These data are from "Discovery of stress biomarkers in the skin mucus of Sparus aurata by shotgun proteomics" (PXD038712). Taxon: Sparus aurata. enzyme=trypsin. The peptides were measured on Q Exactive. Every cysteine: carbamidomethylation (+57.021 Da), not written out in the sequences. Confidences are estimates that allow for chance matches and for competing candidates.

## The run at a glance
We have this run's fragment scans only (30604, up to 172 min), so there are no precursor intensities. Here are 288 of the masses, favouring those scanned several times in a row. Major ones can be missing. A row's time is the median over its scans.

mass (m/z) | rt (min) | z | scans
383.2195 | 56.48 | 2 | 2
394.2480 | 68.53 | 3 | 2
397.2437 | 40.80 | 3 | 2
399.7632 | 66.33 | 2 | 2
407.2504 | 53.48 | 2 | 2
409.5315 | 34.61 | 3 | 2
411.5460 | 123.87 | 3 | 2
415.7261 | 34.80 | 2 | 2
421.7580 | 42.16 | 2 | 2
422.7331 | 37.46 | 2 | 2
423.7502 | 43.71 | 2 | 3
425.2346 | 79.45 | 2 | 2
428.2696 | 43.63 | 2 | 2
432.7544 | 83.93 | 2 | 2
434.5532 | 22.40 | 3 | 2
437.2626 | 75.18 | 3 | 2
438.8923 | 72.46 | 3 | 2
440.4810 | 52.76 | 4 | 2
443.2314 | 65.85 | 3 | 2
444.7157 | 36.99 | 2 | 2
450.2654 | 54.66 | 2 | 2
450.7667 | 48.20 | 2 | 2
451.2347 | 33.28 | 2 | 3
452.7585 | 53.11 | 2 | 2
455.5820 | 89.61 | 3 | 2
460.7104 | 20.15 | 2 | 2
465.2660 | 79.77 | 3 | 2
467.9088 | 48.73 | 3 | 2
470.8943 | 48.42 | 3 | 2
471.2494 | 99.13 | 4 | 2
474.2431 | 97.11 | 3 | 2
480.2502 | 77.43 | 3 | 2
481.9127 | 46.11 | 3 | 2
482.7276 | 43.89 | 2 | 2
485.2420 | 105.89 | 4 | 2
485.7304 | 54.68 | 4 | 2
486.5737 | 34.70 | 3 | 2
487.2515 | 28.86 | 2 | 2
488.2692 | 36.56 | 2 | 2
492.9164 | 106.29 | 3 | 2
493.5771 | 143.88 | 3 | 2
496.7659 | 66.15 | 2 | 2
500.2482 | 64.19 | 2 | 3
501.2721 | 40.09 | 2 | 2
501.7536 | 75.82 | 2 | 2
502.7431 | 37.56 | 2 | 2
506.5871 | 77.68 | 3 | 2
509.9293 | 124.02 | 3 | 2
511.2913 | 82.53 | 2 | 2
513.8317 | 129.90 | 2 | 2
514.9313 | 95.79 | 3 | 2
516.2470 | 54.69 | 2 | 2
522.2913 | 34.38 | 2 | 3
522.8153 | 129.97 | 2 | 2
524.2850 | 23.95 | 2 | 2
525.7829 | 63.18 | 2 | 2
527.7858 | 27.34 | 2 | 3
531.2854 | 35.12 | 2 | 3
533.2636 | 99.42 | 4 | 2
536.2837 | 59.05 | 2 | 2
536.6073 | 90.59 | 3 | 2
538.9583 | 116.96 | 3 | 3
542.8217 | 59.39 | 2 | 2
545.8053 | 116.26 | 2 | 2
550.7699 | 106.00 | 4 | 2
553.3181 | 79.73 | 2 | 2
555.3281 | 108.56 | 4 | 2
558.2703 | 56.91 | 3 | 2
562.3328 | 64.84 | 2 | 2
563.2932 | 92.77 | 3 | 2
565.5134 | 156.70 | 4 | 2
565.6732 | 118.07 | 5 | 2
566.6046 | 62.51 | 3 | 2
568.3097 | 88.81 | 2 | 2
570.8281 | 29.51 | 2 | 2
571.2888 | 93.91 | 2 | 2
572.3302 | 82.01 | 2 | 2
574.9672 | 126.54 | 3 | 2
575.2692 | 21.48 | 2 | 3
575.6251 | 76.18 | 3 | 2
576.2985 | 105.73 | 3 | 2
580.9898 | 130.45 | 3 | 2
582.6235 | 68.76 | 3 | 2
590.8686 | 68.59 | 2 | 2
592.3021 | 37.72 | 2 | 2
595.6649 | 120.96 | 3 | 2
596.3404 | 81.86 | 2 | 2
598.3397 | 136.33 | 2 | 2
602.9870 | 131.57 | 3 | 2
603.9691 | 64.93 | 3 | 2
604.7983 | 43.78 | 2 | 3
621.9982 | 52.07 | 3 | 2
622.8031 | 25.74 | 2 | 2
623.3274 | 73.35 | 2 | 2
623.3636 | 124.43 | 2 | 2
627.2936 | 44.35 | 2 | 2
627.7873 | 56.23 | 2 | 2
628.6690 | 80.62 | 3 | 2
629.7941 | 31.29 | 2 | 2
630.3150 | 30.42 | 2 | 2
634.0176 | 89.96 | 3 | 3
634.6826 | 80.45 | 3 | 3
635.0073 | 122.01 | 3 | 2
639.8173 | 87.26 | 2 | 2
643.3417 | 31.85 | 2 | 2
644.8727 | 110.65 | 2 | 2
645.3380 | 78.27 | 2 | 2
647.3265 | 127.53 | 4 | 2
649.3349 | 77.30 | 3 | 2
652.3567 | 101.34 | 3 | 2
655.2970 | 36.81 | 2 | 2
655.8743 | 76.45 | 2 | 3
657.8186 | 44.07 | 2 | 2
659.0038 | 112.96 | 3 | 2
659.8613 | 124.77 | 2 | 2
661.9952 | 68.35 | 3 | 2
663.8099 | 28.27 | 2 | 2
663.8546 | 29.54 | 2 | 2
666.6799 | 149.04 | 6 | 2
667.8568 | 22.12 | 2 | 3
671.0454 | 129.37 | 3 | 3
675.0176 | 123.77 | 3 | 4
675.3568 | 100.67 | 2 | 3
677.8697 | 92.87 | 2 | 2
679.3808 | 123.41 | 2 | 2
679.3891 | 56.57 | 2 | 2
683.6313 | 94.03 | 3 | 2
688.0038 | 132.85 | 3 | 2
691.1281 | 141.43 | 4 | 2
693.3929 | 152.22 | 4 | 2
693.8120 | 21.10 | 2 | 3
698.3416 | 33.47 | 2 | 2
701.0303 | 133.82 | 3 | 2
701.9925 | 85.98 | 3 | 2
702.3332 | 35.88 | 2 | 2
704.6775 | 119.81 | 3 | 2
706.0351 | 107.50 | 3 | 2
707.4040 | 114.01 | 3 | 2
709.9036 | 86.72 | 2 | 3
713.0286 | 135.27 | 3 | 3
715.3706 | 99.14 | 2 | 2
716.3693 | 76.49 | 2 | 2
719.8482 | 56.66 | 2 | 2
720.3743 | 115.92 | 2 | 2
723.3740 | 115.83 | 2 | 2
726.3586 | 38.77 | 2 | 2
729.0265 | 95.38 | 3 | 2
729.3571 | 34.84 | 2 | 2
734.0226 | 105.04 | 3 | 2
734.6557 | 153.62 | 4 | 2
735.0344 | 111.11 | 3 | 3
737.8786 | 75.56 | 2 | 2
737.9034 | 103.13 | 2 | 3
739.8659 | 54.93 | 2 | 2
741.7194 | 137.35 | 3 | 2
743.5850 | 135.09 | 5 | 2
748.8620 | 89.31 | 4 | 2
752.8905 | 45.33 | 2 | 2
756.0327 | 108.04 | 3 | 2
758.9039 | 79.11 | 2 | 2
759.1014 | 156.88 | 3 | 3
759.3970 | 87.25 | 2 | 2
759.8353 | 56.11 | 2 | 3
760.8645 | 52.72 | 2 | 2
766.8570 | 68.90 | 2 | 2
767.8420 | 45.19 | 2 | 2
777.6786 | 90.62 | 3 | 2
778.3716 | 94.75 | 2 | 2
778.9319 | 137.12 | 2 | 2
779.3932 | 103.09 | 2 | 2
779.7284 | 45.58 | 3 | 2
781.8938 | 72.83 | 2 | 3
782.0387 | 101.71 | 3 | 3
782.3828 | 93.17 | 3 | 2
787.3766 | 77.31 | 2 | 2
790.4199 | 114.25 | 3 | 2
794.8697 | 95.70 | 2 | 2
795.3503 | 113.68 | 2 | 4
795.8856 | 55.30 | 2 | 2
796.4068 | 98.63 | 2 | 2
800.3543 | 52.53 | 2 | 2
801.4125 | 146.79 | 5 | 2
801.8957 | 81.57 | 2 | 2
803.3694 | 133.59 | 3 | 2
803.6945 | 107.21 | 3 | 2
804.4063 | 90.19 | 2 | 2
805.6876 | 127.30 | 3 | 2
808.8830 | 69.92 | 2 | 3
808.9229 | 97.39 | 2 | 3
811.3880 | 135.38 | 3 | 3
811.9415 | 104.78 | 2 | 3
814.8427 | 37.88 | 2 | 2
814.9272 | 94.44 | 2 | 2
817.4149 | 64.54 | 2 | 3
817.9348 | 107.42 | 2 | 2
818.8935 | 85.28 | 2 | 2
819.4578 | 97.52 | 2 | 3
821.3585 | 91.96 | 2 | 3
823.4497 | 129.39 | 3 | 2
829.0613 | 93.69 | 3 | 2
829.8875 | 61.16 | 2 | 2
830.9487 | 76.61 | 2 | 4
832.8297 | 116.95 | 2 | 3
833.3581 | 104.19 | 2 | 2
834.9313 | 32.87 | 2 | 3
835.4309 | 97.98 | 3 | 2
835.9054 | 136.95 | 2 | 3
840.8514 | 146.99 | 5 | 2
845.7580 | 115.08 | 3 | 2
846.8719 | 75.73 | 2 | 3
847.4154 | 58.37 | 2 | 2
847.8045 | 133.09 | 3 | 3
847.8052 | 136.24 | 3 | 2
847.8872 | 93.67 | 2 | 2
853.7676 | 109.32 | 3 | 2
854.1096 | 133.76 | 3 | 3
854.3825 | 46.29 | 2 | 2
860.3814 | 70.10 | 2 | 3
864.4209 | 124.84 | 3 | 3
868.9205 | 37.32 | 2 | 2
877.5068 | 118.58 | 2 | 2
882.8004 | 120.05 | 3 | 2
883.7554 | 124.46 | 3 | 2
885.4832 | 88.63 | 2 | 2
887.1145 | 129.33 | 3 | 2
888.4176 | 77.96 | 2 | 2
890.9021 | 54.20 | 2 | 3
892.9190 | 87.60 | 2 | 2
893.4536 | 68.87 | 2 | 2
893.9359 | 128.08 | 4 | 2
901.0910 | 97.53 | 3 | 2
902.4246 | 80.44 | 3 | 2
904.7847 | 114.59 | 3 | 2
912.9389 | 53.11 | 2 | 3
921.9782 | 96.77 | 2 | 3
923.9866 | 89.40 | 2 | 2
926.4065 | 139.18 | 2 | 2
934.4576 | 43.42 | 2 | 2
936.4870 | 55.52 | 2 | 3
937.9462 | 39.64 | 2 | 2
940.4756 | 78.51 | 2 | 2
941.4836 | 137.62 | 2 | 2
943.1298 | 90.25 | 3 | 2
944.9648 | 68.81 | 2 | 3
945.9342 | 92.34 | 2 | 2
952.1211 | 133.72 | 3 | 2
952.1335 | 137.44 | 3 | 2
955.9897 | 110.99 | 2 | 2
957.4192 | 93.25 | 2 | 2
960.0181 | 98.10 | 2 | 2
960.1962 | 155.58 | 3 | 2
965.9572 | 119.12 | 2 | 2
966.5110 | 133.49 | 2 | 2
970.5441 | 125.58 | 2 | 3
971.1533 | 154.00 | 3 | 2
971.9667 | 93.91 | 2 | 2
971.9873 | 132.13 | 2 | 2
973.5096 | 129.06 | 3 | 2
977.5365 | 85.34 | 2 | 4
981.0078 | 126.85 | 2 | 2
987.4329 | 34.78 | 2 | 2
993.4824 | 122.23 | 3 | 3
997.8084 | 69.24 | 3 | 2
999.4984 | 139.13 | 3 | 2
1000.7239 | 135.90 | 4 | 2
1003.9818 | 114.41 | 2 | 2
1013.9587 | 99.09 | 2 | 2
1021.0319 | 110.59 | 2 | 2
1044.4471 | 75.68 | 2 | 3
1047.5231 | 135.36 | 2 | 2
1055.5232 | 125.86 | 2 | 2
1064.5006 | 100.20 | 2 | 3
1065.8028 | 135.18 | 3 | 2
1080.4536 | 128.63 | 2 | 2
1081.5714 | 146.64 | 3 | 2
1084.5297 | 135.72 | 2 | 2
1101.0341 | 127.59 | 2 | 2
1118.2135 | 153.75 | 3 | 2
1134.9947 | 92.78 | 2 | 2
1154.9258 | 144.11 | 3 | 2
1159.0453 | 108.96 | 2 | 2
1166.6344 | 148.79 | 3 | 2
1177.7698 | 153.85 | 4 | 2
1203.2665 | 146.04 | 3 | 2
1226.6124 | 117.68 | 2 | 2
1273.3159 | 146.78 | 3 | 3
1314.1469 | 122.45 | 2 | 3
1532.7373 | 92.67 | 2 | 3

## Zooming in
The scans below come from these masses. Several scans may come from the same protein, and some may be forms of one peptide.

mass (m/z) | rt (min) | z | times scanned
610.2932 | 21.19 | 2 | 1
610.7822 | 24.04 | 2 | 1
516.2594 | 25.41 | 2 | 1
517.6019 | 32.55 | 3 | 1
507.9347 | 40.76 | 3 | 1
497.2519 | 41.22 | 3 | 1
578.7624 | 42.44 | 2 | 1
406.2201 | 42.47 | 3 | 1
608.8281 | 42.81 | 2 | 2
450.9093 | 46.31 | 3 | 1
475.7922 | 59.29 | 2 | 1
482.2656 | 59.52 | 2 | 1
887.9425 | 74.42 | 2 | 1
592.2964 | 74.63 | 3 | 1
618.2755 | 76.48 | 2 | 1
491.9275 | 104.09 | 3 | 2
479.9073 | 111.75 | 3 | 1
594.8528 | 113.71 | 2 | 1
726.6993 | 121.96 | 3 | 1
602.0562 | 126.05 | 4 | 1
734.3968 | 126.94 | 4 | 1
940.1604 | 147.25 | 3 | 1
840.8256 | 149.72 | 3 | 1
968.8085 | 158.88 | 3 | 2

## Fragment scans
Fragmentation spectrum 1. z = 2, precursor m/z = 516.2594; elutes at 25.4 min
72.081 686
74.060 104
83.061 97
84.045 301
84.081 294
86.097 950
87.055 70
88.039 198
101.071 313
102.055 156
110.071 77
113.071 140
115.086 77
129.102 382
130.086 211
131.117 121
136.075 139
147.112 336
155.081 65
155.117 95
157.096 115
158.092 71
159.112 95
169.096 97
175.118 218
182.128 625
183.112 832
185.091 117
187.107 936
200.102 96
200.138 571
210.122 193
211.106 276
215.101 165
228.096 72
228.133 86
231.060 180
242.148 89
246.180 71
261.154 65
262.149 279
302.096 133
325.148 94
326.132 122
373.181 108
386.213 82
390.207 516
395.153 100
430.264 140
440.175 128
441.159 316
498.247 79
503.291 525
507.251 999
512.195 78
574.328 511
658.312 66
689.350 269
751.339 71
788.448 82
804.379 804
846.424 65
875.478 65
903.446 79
Match: QVDDALQSR
Reliability: 0.99
Ions assigned:
ion	m/z
y1	175.12
y2	262.15
y3	390.21
y4	503.29
y5	574.33
y6	689.35
y7	804.38
y8	903.45
b2	228.13
y1-17	158.09
y3-17	373.18
b2-18	210.12
b2-17	211.11
b3-18	325.15
b3-17	326.13
b4-18	440.18
b4-17	441.16
b5-17	512.20
a1	101.07
a2	200.14
p-18(2+)	507.25
internal VD-28	187.11
internal VD	215.10
internal DD	231.06
internal LQ	242.15
internal DDA	302.10
V immonium	72.08
Q-17 immonium	84.05
L/I immonium	86.10
D immonium	88.04

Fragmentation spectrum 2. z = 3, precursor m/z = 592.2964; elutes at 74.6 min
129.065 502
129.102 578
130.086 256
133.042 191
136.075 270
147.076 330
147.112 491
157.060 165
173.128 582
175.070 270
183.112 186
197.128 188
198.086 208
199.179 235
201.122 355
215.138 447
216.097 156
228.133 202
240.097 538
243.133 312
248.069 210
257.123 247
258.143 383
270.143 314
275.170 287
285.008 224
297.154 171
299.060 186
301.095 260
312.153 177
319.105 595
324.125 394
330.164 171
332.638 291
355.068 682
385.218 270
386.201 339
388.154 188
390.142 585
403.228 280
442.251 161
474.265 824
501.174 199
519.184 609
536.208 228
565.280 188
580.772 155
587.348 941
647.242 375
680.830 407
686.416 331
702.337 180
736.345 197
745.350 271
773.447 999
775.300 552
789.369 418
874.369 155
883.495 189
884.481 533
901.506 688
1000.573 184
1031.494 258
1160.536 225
Match: CSAAEQQVQSVLAQQK
Reliability: 0.99
Ions assigned:
ion	m/z
y1	147.11
y2	275.17
y3	403.23
y4	474.27
y5	587.35
y6	686.42
y7	773.45
y8	901.51
y9	1000.57
b2	248.07
b3	319.11
b4	390.14
b5	519.18
b6	647.24
b7	775.30
b8	874.37
y1-18	129.10
y1-17	130.09
y2-17	258.14
y3-18	385.22
y3-17	386.20
y8-18	883.50
y8-17	884.48
y8-18(2+)	442.25
b3-18	301.10
b5-18	501.17
a1	133.04
internal QS-18	198.09
internal QS	216.10
internal QV	228.13
internal QQ	257.12

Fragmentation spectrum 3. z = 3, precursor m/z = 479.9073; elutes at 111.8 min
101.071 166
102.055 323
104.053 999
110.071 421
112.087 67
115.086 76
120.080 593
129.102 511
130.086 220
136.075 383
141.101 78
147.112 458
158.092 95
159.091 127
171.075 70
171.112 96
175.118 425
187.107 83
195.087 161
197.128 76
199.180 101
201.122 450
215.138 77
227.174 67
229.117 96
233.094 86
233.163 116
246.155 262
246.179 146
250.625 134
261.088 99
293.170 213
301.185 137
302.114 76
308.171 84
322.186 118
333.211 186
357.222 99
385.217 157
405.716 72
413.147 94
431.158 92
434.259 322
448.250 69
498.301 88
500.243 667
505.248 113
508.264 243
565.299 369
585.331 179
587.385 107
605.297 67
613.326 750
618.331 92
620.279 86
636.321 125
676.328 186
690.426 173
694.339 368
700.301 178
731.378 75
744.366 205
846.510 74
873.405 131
Match: DIRDIMEMTSVK
Reliability: 0.99
Ions assigned:
ion	m/z
y1	147.11
y2	246.18
y3	333.21
y4	434.26
y5	565.30
y6	694.34
y10(2+)	605.30
b2	229.12
b3	385.22
b4	500.24
b4(2+)	250.63
b5	613.33
b6	744.37
b7	873.41
y1-18	129.10
y1-17	130.09
y6-18	676.33
a2	201.12
a3	357.22
a5	585.33
internal SV	187.11
internal MT	233.09
internal ME	261.09
internal IRDI	498.30
E immonium	102.06
M immonium	104.05
R-17 immonium	112.09

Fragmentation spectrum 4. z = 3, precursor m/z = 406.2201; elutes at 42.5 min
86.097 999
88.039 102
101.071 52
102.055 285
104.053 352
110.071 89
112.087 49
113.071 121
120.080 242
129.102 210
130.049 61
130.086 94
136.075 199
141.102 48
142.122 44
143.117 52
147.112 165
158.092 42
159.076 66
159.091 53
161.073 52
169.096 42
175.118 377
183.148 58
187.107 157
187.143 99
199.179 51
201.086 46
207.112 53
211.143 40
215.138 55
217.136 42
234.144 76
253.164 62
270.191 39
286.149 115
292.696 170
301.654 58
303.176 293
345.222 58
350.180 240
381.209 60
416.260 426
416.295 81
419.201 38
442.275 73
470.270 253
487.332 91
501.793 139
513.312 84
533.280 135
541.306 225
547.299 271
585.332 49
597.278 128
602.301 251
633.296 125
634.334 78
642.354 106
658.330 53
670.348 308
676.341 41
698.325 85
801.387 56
Match: LRAEAEMLQR
Reliability: 0.99
Ions assigned:
ion	m/z
y1	175.12
y2	303.18
y3	416.26
y4	547.30
y5	676.34
b2	270.19
b4	470.27
b5	541.31
b6	670.35
b7	801.39
y1-17	158.09
y2-17	286.15
y5-18	658.33
b2-17	253.16
a4	442.28
a5	513.31
a6	642.35
internal AE	201.09
L/I immonium	86.10
Q immonium	101.07
E immonium	102.06
M immonium	104.05
R-17 immonium	112.09

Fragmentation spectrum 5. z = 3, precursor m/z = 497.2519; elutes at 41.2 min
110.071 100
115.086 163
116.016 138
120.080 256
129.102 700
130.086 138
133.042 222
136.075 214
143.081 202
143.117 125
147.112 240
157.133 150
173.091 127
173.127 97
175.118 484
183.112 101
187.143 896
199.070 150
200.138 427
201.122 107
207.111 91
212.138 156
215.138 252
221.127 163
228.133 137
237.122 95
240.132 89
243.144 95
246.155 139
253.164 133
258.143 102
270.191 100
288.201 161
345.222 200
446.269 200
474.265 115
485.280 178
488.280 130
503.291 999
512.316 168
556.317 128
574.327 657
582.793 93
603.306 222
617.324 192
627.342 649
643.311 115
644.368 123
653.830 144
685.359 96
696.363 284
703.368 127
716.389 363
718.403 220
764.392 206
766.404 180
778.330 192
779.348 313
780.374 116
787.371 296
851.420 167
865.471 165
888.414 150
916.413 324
Match: LRIEDCEAGTVAR
Reliability: 0.99
Ions assigned:
ion	m/z
y1	175.12
y2	246.16
y3	345.22
y4	446.27
y5	503.29
y6	574.33
y7	703.37
b2	270.19
b4	512.32
b5	627.34
b6	787.37
b7	916.41
y5-18	485.28
y5-18(2+)	243.14
y6-18	556.32
y7-18	685.36
b2-17	253.16
a7	888.41
internal GTV-18	240.13
internal GTV	258.14
C(cam) immonium	133.04

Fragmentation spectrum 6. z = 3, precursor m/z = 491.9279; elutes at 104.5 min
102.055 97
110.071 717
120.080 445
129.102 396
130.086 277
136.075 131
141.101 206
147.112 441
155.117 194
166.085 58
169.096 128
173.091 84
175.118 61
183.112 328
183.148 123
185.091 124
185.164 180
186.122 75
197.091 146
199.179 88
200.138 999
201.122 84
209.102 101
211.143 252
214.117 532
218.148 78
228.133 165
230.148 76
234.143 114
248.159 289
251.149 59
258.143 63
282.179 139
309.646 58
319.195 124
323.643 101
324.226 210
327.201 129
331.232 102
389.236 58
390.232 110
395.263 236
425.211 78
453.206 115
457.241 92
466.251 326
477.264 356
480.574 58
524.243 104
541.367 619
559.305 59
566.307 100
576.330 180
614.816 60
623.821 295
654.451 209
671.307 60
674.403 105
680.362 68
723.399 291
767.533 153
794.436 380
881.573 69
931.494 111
Match: NLDSLHAFVSAATK
Reliability: 0.99
Ions assigned:
ion	m/z
y1	147.11
y2	248.16
y3	319.20
y4	390.23
y5	477.26
y6	576.33
y7	723.40
y8	794.44
y9	931.49
y9(2+)	466.25
y11(2+)	566.31
y12(2+)	623.82
y13(2+)	680.36
b2	228.13
y1-18	129.10
y1-17	130.09
y2-18	230.15
y6-17	559.31
y9-18(2+)	457.24
y12-18(2+)	614.82
a2	200.14
internal AT	173.09
internal SL-18	183.11
internal SL	201.12
internal HA	209.10
internal LH	251.15
internal VSA	258.14
internal DSLH	453.21
H immonium	110.07
F immonium	120.08

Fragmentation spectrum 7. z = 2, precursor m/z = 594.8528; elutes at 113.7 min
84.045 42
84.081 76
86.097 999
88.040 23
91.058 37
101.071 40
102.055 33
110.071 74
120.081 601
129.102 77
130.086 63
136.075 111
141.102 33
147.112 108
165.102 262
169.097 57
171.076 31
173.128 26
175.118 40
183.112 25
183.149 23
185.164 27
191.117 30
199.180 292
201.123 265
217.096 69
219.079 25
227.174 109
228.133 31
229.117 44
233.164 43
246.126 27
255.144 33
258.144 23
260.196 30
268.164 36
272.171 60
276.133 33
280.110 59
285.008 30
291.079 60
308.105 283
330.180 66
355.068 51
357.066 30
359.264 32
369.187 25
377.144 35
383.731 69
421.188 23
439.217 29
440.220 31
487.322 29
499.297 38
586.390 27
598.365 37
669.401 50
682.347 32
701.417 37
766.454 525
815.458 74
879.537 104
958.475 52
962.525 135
Match: LLFNDVQVLK
Reliability: 0.99
Ions assigned:
ion	m/z
y1	147.11
y2	260.20
y3	359.26
y4	487.32
y5	586.39
y6	701.42
y7	815.46
y8	962.53
b2	227.17
y1-18	129.10
y1-17	130.09
a2	199.18
internal VQ	228.13
internal FND	377.14
Q-17 immonium	84.05
K-17 immonium	84.08
L/I immonium	86.10
D immonium	88.04
Q immonium	101.07
F immonium	120.08

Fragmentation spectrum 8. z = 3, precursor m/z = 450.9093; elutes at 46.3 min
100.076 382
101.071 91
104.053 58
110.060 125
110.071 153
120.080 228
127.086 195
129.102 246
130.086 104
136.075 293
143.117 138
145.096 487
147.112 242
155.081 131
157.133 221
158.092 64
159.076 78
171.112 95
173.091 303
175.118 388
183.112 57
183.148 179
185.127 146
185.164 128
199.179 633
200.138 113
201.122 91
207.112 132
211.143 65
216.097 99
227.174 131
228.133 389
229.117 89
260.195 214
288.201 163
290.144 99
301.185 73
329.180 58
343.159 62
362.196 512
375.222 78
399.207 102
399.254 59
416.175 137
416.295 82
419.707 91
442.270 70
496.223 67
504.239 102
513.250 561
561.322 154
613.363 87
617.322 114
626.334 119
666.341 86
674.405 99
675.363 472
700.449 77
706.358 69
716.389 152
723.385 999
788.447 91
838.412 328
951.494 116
Match: ATGGIIDPINSHR
Reliability: 0.99
Ions assigned:
ion	m/z
y1	175.12
y3	399.21
y4	513.25
y5	626.33
y6	723.39
y6(2+)	362.20
y7	838.41
y7(2+)	419.71
y8	951.49
b2	173.09
y1-17	158.09
y4-17	496.22
y6-17	706.36
b2-18	155.08
a2	145.10
internal TGG	216.10
internal GGI	228.13
internal TGGI	329.18
H immonium	110.07

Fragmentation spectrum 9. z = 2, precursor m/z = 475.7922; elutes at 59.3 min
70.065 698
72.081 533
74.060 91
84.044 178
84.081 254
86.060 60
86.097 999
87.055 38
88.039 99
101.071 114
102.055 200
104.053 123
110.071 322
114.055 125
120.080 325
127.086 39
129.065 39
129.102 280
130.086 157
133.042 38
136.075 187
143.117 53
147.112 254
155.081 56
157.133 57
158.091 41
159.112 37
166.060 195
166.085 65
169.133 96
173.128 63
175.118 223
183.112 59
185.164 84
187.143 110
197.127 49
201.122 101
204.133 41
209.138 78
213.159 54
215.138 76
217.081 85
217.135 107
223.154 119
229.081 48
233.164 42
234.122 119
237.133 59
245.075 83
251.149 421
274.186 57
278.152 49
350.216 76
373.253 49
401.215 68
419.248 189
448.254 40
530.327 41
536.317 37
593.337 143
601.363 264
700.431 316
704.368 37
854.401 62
Match: LHVAILER
Reliability: 0.85
Alternative assignments: other (prob. 0.15)
Ions assigned:
ion	m/z
y1	175.12
y4	530.33
y5	601.36
y6	700.43
y7(2+)	419.25
b2	251.15
b3	350.22
y1-17	158.09
a2	223.15
V immonium	72.08
E-18 immonium	84.04
L/I immonium	86.10
E immonium	102.06
H immonium	110.07

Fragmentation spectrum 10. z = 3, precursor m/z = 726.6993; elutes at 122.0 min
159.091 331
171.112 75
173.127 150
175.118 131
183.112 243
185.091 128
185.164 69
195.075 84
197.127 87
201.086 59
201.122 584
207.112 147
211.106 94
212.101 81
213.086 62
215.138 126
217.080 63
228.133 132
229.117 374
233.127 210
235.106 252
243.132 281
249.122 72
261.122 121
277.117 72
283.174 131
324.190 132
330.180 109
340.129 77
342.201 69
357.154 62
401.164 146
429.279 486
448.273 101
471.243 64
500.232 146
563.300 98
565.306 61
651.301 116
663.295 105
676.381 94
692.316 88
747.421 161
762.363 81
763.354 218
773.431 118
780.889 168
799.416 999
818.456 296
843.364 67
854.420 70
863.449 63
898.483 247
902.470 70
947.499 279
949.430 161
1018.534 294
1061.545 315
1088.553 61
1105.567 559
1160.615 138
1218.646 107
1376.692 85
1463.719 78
Match: EVLEFPSSEVYVPHNIYR
Reliability: 0.99
Ions assigned:
ion	m/z
y1	175.12
y4	565.31
y6	799.42
y7	898.48
y8	1061.55
y9	1160.62
y11	1376.69
y12	1463.72
y13(2+)	780.89
y14(2+)	854.42
b2	229.12
b3	342.20
b4	471.24
b2-18	211.11
b3-18	324.19
a2	201.12
internal PSSE	401.16
internal PSSEV	500.23
internal PSSEVY	663.30

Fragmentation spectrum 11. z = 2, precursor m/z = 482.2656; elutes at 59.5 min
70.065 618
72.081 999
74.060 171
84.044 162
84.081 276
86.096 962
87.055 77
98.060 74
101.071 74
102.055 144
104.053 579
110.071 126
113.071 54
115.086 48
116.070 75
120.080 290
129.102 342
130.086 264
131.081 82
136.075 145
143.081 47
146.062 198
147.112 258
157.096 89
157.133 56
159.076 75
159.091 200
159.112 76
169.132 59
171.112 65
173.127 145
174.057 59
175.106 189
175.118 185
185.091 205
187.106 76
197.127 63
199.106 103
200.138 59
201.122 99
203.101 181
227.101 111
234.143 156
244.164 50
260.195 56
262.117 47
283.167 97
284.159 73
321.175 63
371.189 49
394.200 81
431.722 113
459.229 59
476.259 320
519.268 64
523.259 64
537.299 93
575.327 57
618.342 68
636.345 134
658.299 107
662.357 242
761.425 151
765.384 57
Match: TTVSVPFGR
Reliability: 0.99
Ions assigned:
ion	m/z
y1	175.12
y4	476.26
y5	575.33
y6	662.36
y7	761.43
b2	203.10
y4-17	459.23
b2-18	185.09
b3-18	284.16
b4-18	371.19
a1	74.06
a2	175.11
P immonium	70.07
V immonium	72.08
F immonium	120.08

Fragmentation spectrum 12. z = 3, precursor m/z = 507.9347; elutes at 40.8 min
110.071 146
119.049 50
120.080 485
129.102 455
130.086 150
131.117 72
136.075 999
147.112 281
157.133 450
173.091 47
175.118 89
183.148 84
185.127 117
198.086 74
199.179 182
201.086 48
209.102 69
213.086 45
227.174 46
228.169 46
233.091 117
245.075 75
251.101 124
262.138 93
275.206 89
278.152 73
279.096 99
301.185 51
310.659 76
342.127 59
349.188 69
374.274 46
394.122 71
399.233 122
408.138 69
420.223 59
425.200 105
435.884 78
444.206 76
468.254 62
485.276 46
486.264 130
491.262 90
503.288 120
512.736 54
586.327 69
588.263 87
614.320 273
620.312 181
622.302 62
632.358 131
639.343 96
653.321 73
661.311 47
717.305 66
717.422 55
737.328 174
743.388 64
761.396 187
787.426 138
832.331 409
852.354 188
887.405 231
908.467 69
Match: RLESQFEEEVKK
Reliability: 0.99
Ions assigned:
ion	m/z
y1	147.11
y2	275.21
y3	374.27
y5	632.36
y7	908.47
b3	399.23
b4	486.26
b5	614.32
b6	761.40
y1-18	129.10
y1-17	130.09
b4-18	468.25
a5	586.33
F immonium	120.08
Apparently also in the isolation window: YDDMAAAMK/2 at m/z 508.21, with y2 278.15, b2 279.10, y3 349.19, b3 394.12, y4 420.22, y5 491.26, y6 622.30, y7 737.33, y8 852.35

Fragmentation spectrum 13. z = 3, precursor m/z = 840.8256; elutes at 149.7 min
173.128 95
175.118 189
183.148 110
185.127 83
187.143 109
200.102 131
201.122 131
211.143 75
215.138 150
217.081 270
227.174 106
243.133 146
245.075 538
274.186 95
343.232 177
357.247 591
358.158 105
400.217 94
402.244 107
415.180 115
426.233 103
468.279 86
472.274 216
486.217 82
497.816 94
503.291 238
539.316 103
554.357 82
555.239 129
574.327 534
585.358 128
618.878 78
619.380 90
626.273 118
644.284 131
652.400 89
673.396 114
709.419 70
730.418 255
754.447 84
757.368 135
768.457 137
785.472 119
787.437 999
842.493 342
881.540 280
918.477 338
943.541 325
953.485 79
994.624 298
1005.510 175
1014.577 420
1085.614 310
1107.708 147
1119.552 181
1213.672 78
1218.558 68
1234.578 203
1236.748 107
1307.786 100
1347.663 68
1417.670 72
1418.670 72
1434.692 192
Match: KITPGTGIILLEAQAATGSILDPIK
Reliability: 0.99
Ions assigned:
ion	m/z
y3	357.25
y4	472.27
y5	585.36
y7	785.47
y8	842.49
y9	943.54
y10	1014.58
y11	1085.61
y12	1213.67
b3	343.23
b8	768.46
b9	881.54
b10	994.62
b10(2+)	497.82
b11	1107.71
b11(2+)	554.36
b12	1236.75
b12(2+)	618.88
b13	1307.79
b14-18(2+)	709.42
internal PGTGI	426.23
internal PGTGII	539.32
b12(2+) iso1	619.38
Apparently also in the isolation window: DELGASAILTISLDNSMGGVATQVR/3 at m/z 840.10, with y1 175.12, b2 245.08, y2 274.19, b3 358.16, y3 402.24, b4 415.18, b5 486.22, y4 503.29, y5 574.33, b7 644.28, y6 673.40, y7 730.42, b8 757.37, y8 787.44, y9 918.48, y10 1005.51, y11 1119.55, y12 1234.58, y13 1347.66, y14 1434.69

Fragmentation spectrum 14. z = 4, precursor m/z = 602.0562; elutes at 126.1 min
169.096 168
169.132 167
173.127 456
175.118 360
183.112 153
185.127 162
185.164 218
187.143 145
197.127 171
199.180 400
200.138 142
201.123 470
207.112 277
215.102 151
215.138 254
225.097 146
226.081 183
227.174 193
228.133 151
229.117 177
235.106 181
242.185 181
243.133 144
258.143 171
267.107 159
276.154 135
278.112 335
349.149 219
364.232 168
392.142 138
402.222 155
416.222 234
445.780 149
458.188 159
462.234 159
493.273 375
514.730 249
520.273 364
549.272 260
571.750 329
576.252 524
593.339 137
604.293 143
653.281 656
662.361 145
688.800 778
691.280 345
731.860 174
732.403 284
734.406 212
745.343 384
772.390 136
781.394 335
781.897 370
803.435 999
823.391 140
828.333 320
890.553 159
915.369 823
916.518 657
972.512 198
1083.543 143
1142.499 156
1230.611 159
Match: LIHEPAAALLAYNISHDCPSGR
Reliability: 0.99
Ions assigned:
ion	m/z
y1	175.12
y4	416.22
y5	576.25
y6	691.28
y7	828.33
y8	915.37
y8(2+)	458.19
y9(2+)	514.73
y10	1142.50
y10(2+)	571.75
y11(2+)	653.28
y12(2+)	688.80
y13(2+)	745.34
b2	227.17
b3	364.23
b4	493.27
b7	732.40
b8	803.44
b8(2+)	402.22
b9	916.52
a2	199.18
internal PA	169.10
internal IS-28	173.13
internal IS-18	183.11
internal AL	185.13
internal NI-28	200.14
internal IS	201.12
internal AY-28	207.11
internal SH	225.10
internal NI	228.13
internal AY	235.11
internal HE	267.11
internal YN	278.11
internal AYN	349.15
internal LAYN	462.23

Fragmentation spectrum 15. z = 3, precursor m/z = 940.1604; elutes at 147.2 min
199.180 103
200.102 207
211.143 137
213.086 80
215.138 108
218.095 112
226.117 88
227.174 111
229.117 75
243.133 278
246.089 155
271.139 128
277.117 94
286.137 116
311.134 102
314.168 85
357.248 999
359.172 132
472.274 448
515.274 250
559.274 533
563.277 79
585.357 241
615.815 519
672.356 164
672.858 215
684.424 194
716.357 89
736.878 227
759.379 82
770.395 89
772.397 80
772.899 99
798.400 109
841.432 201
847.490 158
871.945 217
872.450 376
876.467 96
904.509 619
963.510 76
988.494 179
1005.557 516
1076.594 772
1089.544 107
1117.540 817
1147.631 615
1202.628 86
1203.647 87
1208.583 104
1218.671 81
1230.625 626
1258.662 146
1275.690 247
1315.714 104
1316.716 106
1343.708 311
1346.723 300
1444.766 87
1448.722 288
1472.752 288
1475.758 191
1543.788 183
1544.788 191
Match: NMIRPGTAFELLEAQAATGYVIDPIK
Reliability: 0.90
Ions assigned:
ion	m/z
y3	357.25
y4	472.27
y5	585.36
y6	684.42
y7	847.49
y8	904.51
y9	1005.56
y10	1076.59
y11	1147.63
y12	1275.69
y13	1346.72
y14	1475.76
b2	246.09
b3	359.17
b4	515.27
b7	770.40
b8	841.43
b9	988.49
b10	1117.54
b10(2+)	559.27
b11	1230.63
b11(2+)	615.82
b12	1343.71
b12(2+)	672.36
b13	1472.75
b13(2+)	736.88
b14	1543.79
b14(2+)	772.40
b16(2+)	871.95
y12-17	1258.66
a2	218.10
a10	1089.54
a11	1202.63
a12	1315.71
internal LL-28	199.18
internal AQ	200.10
internal PI	211.14
internal DP	213.09
internal EL-28	215.14
internal LL	227.17
internal ID	229.12
internal EL	243.13
internal AQA	271.14
internal FE	277.12
internal LEA	314.17
b12(2+) iso1	672.86
b14(2+) iso1	772.90
b16(2+) iso1	872.45
a12 iso1	1316.72
b14 iso1	1544.79

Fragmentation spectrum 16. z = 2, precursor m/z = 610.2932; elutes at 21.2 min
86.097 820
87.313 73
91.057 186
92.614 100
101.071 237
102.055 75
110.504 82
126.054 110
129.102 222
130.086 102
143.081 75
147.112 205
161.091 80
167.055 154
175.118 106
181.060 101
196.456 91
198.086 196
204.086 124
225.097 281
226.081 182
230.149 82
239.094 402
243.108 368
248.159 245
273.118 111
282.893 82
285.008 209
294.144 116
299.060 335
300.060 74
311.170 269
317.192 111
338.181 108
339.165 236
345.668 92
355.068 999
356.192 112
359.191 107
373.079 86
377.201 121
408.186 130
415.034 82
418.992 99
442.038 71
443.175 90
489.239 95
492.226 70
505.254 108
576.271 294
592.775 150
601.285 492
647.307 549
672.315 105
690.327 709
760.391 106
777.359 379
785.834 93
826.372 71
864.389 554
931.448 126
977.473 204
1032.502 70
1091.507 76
Match: QNLSSPTDETK
Reliability: 0.99
Ions assigned:
ion	m/z
y1	147.11
y2	248.16
y3	377.20
y4	492.23
y6	690.33
y6(2+)	345.67
y7	777.36
y8	864.39
y9	977.47
y9(2+)	489.24
y10	1091.51
b2	243.11
b3	356.19
y1-18	129.10
y1-17	130.09
y2-18	230.15
y3-18	359.19
y6-18	672.32
b2-18	225.10
b2-17	226.08
b3-18	338.18
b3-17	339.17
a1	101.07
p-18(2+)	601.29
internal PTDE	443.18
L/I immonium	86.10
E immonium	102.06

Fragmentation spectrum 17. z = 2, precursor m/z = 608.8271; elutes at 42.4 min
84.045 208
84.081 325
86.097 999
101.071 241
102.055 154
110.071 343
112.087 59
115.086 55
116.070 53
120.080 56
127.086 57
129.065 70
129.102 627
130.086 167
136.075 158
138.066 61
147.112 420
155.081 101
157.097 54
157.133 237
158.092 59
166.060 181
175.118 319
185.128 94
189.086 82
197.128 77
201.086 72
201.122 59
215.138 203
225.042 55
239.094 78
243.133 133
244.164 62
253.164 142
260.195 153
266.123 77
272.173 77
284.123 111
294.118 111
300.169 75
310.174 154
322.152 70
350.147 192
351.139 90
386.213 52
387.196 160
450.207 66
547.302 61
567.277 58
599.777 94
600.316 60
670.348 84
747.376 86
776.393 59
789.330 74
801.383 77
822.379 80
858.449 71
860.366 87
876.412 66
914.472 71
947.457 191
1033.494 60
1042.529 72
The same neutral mass as scan 4, at another charge and at about the same time. Shared peaks include that scan's b6, b7, y1 and y4.
Match: LRAEAEMLQR
Reliability: 0.99
Ions assigned:
ion	m/z
y1	175.12
y4	547.30
y6	747.38
y7	876.41
y8	947.46
b6	670.35
b7	801.38
b8	914.47
b9	1042.53
y1-17	158.09
b2-17	253.16
p-17(2+)	600.32
E-18 immonium	84.05
L/I immonium	86.10
Q immonium	101.07
E immonium	102.06
R-17 immonium	112.09

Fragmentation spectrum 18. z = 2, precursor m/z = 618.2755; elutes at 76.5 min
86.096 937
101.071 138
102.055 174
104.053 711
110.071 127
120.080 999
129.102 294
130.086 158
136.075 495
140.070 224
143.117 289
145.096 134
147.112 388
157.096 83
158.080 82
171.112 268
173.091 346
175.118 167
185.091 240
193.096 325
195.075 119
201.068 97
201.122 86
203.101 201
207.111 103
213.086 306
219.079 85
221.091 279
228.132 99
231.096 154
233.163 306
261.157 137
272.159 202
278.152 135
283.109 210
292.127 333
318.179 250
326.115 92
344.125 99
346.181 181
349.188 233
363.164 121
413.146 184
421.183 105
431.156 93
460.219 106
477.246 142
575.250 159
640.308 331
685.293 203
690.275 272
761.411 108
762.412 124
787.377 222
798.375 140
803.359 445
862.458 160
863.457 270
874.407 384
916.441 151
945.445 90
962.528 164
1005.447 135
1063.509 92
Match: ETMSFYQAMK
Reliability: 0.99
Ions assigned:
ion	m/z
y1	147.11
y2	278.15
y3	349.19
y4	477.25
y5	640.31
y6	787.38
y7	874.41
y8	1005.45
b2	231.10
y1-18	129.10
y1-17	130.09
y4-17	460.22
b2-18	213.09
b3-18	344.13
b4-18	431.16
a1	102.06
a2	203.10
internal YQA	363.16
Q immonium	101.07
M immonium	104.05
F immonium	120.08
Y immonium	136.08
Apparently also in the isolation window: GYAFITYCNK/2 at m/z 618.79, with b2 221.09, b3 292.13, y3 421.18, y5 685.29, y6 798.38, y7 945.45

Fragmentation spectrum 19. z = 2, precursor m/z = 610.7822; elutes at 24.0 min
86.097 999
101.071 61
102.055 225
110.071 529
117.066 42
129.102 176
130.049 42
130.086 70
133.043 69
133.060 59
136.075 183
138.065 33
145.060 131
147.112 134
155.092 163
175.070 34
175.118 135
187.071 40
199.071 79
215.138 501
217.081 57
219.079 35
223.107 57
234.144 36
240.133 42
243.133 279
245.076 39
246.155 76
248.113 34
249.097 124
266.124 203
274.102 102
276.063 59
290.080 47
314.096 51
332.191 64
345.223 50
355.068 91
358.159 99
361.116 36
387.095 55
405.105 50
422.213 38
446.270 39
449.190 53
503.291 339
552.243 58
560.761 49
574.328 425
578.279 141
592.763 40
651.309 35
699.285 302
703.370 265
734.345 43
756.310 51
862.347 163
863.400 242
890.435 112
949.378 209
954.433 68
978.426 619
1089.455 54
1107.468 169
Against scan 5, the neutral mass is about 269.18 Da lighter. The peaks in common include scan 5's y1, y2, y3, y4, y5, y6 and y7. Shifted by that mass: that scan's b4 to 243.13 (b2 here), b5 to 358.16 (b3 here).
Match: IEDCEAGTVAR
Reliability: 0.99
Ions assigned:
ion	m/z
y1	175.12
y2	246.16
y3	345.22
y4	446.27
y5	503.29
y6	574.33
y7	703.37
y8	863.40
y9	978.43
y10	1107.47
b2	243.13
b3	358.16
y10-18	1089.46
a2	215.14
internal ED-28	217.08
internal ED	245.08
internal DC	276.06
internal CE	290.08
internal CEA	361.12
internal EDC-18	387.10
internal EDC	405.11
L/I immonium	86.10
E immonium	102.06
C(cam) immonium	133.04
Apparently also in the isolation window: SGESYSYNCR/2 at m/z 611.74, with b2 145.06, b3 274.10, y3 449.19, y5 699.29, y6 862.35, y7 949.38

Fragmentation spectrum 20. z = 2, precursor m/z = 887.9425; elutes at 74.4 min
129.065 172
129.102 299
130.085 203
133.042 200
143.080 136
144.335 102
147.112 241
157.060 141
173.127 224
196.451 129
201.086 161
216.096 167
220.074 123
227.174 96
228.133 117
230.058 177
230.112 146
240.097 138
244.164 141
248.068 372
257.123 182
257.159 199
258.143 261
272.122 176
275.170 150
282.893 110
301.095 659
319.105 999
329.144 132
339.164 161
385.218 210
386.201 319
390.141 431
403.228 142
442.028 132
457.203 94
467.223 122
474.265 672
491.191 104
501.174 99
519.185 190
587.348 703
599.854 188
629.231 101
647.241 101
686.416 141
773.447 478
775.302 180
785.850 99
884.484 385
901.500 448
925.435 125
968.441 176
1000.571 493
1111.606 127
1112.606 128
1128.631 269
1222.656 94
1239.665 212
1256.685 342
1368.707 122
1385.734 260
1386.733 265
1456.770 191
Same neutral mass as scan 2, at another charge and at about the same time. Shared peaks include that scan's y2, y3, y4, y5, y6, y7, y8 and y9.
Match: CSAAEQQVQSVLAQQK
Reliability: 0.99
Ions assigned:
ion	m/z
y1	147.11
y2	275.17
y3	403.23
y4	474.27
y5	587.35
y6	686.42
y7	773.45
y8	901.50
y9	1000.57
y10	1128.63
y11	1256.69
y12	1385.73
y13	1456.77
b2	248.07
b3	319.11
b4	390.14
b5	519.19
b6	647.24
b7	775.30
y1-18	129.10
y1-17	130.09
y2-18	257.16
y2-17	258.14
y3-18	385.22
y3-17	386.20
y8-17	884.48
y10-17	1111.61
y11-17	1239.67
y12-17	1368.71
b2-18	230.06
b3-18	301.10
b5-18	501.17
b6-18	629.23
a1	133.04
a2	220.07
a5	491.19
internal AA	143.08
internal AE	201.09
internal QS	216.10
internal QV	228.13
internal SAA	230.11
internal QQ	257.12
internal AAE	272.12
internal AEQ	329.14
internal AEQQ	457.20
y10-17 iso1	1112.61
y12 iso1	1386.73

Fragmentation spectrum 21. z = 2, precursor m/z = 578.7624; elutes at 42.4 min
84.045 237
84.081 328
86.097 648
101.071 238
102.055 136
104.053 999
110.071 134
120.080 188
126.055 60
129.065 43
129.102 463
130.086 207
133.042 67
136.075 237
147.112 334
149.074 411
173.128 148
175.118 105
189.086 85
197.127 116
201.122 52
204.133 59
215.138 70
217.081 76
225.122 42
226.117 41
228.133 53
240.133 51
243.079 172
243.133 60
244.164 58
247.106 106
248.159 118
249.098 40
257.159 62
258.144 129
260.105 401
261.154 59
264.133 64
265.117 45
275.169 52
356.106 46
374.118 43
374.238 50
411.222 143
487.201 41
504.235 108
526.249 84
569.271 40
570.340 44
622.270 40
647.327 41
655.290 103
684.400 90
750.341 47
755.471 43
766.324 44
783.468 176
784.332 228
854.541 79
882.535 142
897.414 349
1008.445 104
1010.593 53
Match: MQIEEDYTK
Reliability: 0.99
Ions assigned:
ion	m/z
y1	147.11
y2	248.16
y3	411.22
y4	526.25
y5	655.29
y6	784.33
y7	897.41
b2	260.11
y1-18	129.10
y1-17	130.09
y6-18	766.32
y8-17	1008.45
y8-18(2+)	504.24
b2-17	243.08
internal IE-28	215.14
internal IE-18	225.12
internal IE	243.13
internal YT-18	247.11
internal YT	265.12
internal EED-18	356.11
internal EED	374.12
internal IEED	487.20
E-18 immonium	84.05
K-17 immonium	84.08
L/I immonium	86.10
Q immonium	101.07
E immonium	102.06
M immonium	104.05
Y immonium	136.08

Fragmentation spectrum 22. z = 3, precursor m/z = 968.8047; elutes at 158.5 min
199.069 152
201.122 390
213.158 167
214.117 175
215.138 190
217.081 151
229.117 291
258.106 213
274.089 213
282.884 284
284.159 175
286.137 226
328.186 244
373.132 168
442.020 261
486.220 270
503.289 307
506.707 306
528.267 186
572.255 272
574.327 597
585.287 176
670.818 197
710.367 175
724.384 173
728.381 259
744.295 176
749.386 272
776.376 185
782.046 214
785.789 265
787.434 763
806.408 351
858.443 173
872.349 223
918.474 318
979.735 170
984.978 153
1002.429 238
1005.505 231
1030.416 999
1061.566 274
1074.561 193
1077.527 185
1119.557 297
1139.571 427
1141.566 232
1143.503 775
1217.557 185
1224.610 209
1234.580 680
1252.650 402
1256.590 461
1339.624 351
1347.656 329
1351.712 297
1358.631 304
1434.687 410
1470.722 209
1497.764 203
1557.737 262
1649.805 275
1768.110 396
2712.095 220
Match: no confident match

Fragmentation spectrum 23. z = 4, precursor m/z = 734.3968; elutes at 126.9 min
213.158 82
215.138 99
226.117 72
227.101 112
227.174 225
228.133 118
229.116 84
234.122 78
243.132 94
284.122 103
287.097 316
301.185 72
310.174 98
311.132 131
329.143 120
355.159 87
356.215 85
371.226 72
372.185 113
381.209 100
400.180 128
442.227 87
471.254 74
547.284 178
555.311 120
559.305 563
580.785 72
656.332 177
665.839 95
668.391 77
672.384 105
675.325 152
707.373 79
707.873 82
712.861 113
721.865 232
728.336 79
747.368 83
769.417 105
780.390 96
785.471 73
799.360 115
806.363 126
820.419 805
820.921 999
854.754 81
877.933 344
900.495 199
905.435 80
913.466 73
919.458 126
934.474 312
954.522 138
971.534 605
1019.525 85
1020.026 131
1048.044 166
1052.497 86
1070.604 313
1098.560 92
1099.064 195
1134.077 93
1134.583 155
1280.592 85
Match: LLEAQIATGGIIDPEESHRVPVEVAYK
Reliability: 0.99
Ions assigned:
ion	m/z
y2	310.17
y3	381.21
y12(2+)	707.37
y14(2+)	820.42
y14(3+)	547.28
y15(2+)	877.93
y16(2+)	934.47
y18(2+)	1019.53
y19(2+)	1048.04
y20(2+)	1098.56
y21(2+)	1134.08
b2	227.17
b3	356.22
b5	555.31
b6	668.39
b10	954.52
internal GGI	228.13
internal EAQ-18	311.13
internal EAQ	329.14
internal LEAQ	442.23
y12(2+) iso1	707.87
y14(2+) iso1	820.92
y18(2+) iso1	1020.03
y20(2+) iso1	1099.06
y21(2+) iso1	1134.58

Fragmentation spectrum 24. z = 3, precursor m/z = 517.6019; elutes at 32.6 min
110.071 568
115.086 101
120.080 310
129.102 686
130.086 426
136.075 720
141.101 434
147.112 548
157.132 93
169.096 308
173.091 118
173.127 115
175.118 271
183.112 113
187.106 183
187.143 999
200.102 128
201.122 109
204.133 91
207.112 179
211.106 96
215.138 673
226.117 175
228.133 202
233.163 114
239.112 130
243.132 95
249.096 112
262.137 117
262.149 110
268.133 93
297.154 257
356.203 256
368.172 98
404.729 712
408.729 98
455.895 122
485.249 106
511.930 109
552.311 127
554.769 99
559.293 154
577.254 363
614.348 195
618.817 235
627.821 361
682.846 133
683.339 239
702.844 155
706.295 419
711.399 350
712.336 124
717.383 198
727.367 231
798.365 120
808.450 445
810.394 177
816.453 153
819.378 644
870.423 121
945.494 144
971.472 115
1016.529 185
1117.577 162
Match: PAQHTAEVGRELDK
Reliability: 0.99
Ions assigned:
ion	m/z
y1	147.11
y2	262.14
y6	717.38
y7	816.45
y7(2+)	408.73
y8	945.49
y9	1016.53
y10	1117.58
y10(2+)	559.29
y11(2+)	627.82
y13(2+)	727.37
y13(3+)	485.25
b2	169.10
b3	297.15
b5(2+)	268.13
b7(2+)	368.17
b13(2+)	702.84
y1-18	129.10
y1-17	130.09
y11-18(2+)	618.82
y12-18(2+)	682.85
y12-17(2+)	683.34
a2	141.10
H immonium	110.07

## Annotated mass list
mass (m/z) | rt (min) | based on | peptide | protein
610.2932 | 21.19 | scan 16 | QNLSSPTDETK | Plectin b (A0A671WSJ2)
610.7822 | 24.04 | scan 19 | IEDCEAGTVAR | Plectin b (A0A671WSJ2)
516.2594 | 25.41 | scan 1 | QVDDALQSR | Plectin b (A0A671WSJ2)
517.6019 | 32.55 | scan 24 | PAQHTAEVGRELDK | Plectin b (A0A671WSJ2)
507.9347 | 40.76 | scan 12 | RLESQFEEEVKK | Plectin b (A0A671WSJ2)
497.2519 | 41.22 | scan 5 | LRIEDCEAGTVAR | Plectin b (A0A671WSJ2)
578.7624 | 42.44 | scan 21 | MQIEEDYTK | Plectin b (A0A671WSJ2)
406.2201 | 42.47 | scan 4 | LRAEAEMLQR | Plectin b (A0A671WSJ2)
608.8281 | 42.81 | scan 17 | LRAEAEMLQR | Plectin b (A0A671WSJ2)
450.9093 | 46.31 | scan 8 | ATGGIIDPINSHR | Plectin b (A0A671WSJ2)
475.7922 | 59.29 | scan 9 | LHVAILER | Plectin b (A0A671WSJ2)
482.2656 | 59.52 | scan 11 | TTVSVPFGR | Plectin b (A0A671WSJ2)
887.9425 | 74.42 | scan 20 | CSAAEQQVQSVLAQQK | Plectin b (A0A671WSJ2)
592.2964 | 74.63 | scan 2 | CSAAEQQVQSVLAQQK | Plectin b (A0A671WSJ2)
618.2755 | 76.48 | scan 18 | ETMSFYQAMK | Plectin b (A0A671WSJ2)
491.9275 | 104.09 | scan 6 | NLDSLHAFVSAATK | Plectin b (A0A671WSJ2)
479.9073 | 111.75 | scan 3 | DIRDIMEMTSVK | Plectin b (A0A671WSJ2)
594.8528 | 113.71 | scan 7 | LLFNDVQVLK | Plectin b (A0A671WSJ2)
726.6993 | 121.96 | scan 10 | EVLEFPSSEVYVPHNIYR | DOCK8
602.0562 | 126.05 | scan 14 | LIHEPAAALLAYNISHDCPSGR | HSPA14
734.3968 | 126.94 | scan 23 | LLEAQIATGGIIDPEESHRVPVEVAYK | Plectin b (A0A671WSJ2)
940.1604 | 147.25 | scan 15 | NMIRPGTAFELLEAQAATGYVIDPIK | Plectin b (A0A671WSJ2)
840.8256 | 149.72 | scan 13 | KITPGTGIILLEAQAATGSILDPIK | Plectin b (A0A671WSJ2)
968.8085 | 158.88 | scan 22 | not assigned | -

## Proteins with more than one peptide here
- Scans 1, 2, 3, 4, 5, 6, 7, 8, 9, 11, 12, 13, 15, 16, 17, 18, 19, 20, 21, 23 and 24: 19 peptides of Plectin b (LOC115567390, A0A671WSJ2). These scans cover residues 425-432, 483-496, 503-512, 649-662, 985-993, 1048-1060, 1493-1501, 2100-2115, 2370-2379, 2560-2571, 2765-2789, 2856-2868, 2952-2960, 3080-3089, 3213-3223, 3715-3726, 3993-4018 and 4079-4105 of its 4581 residues.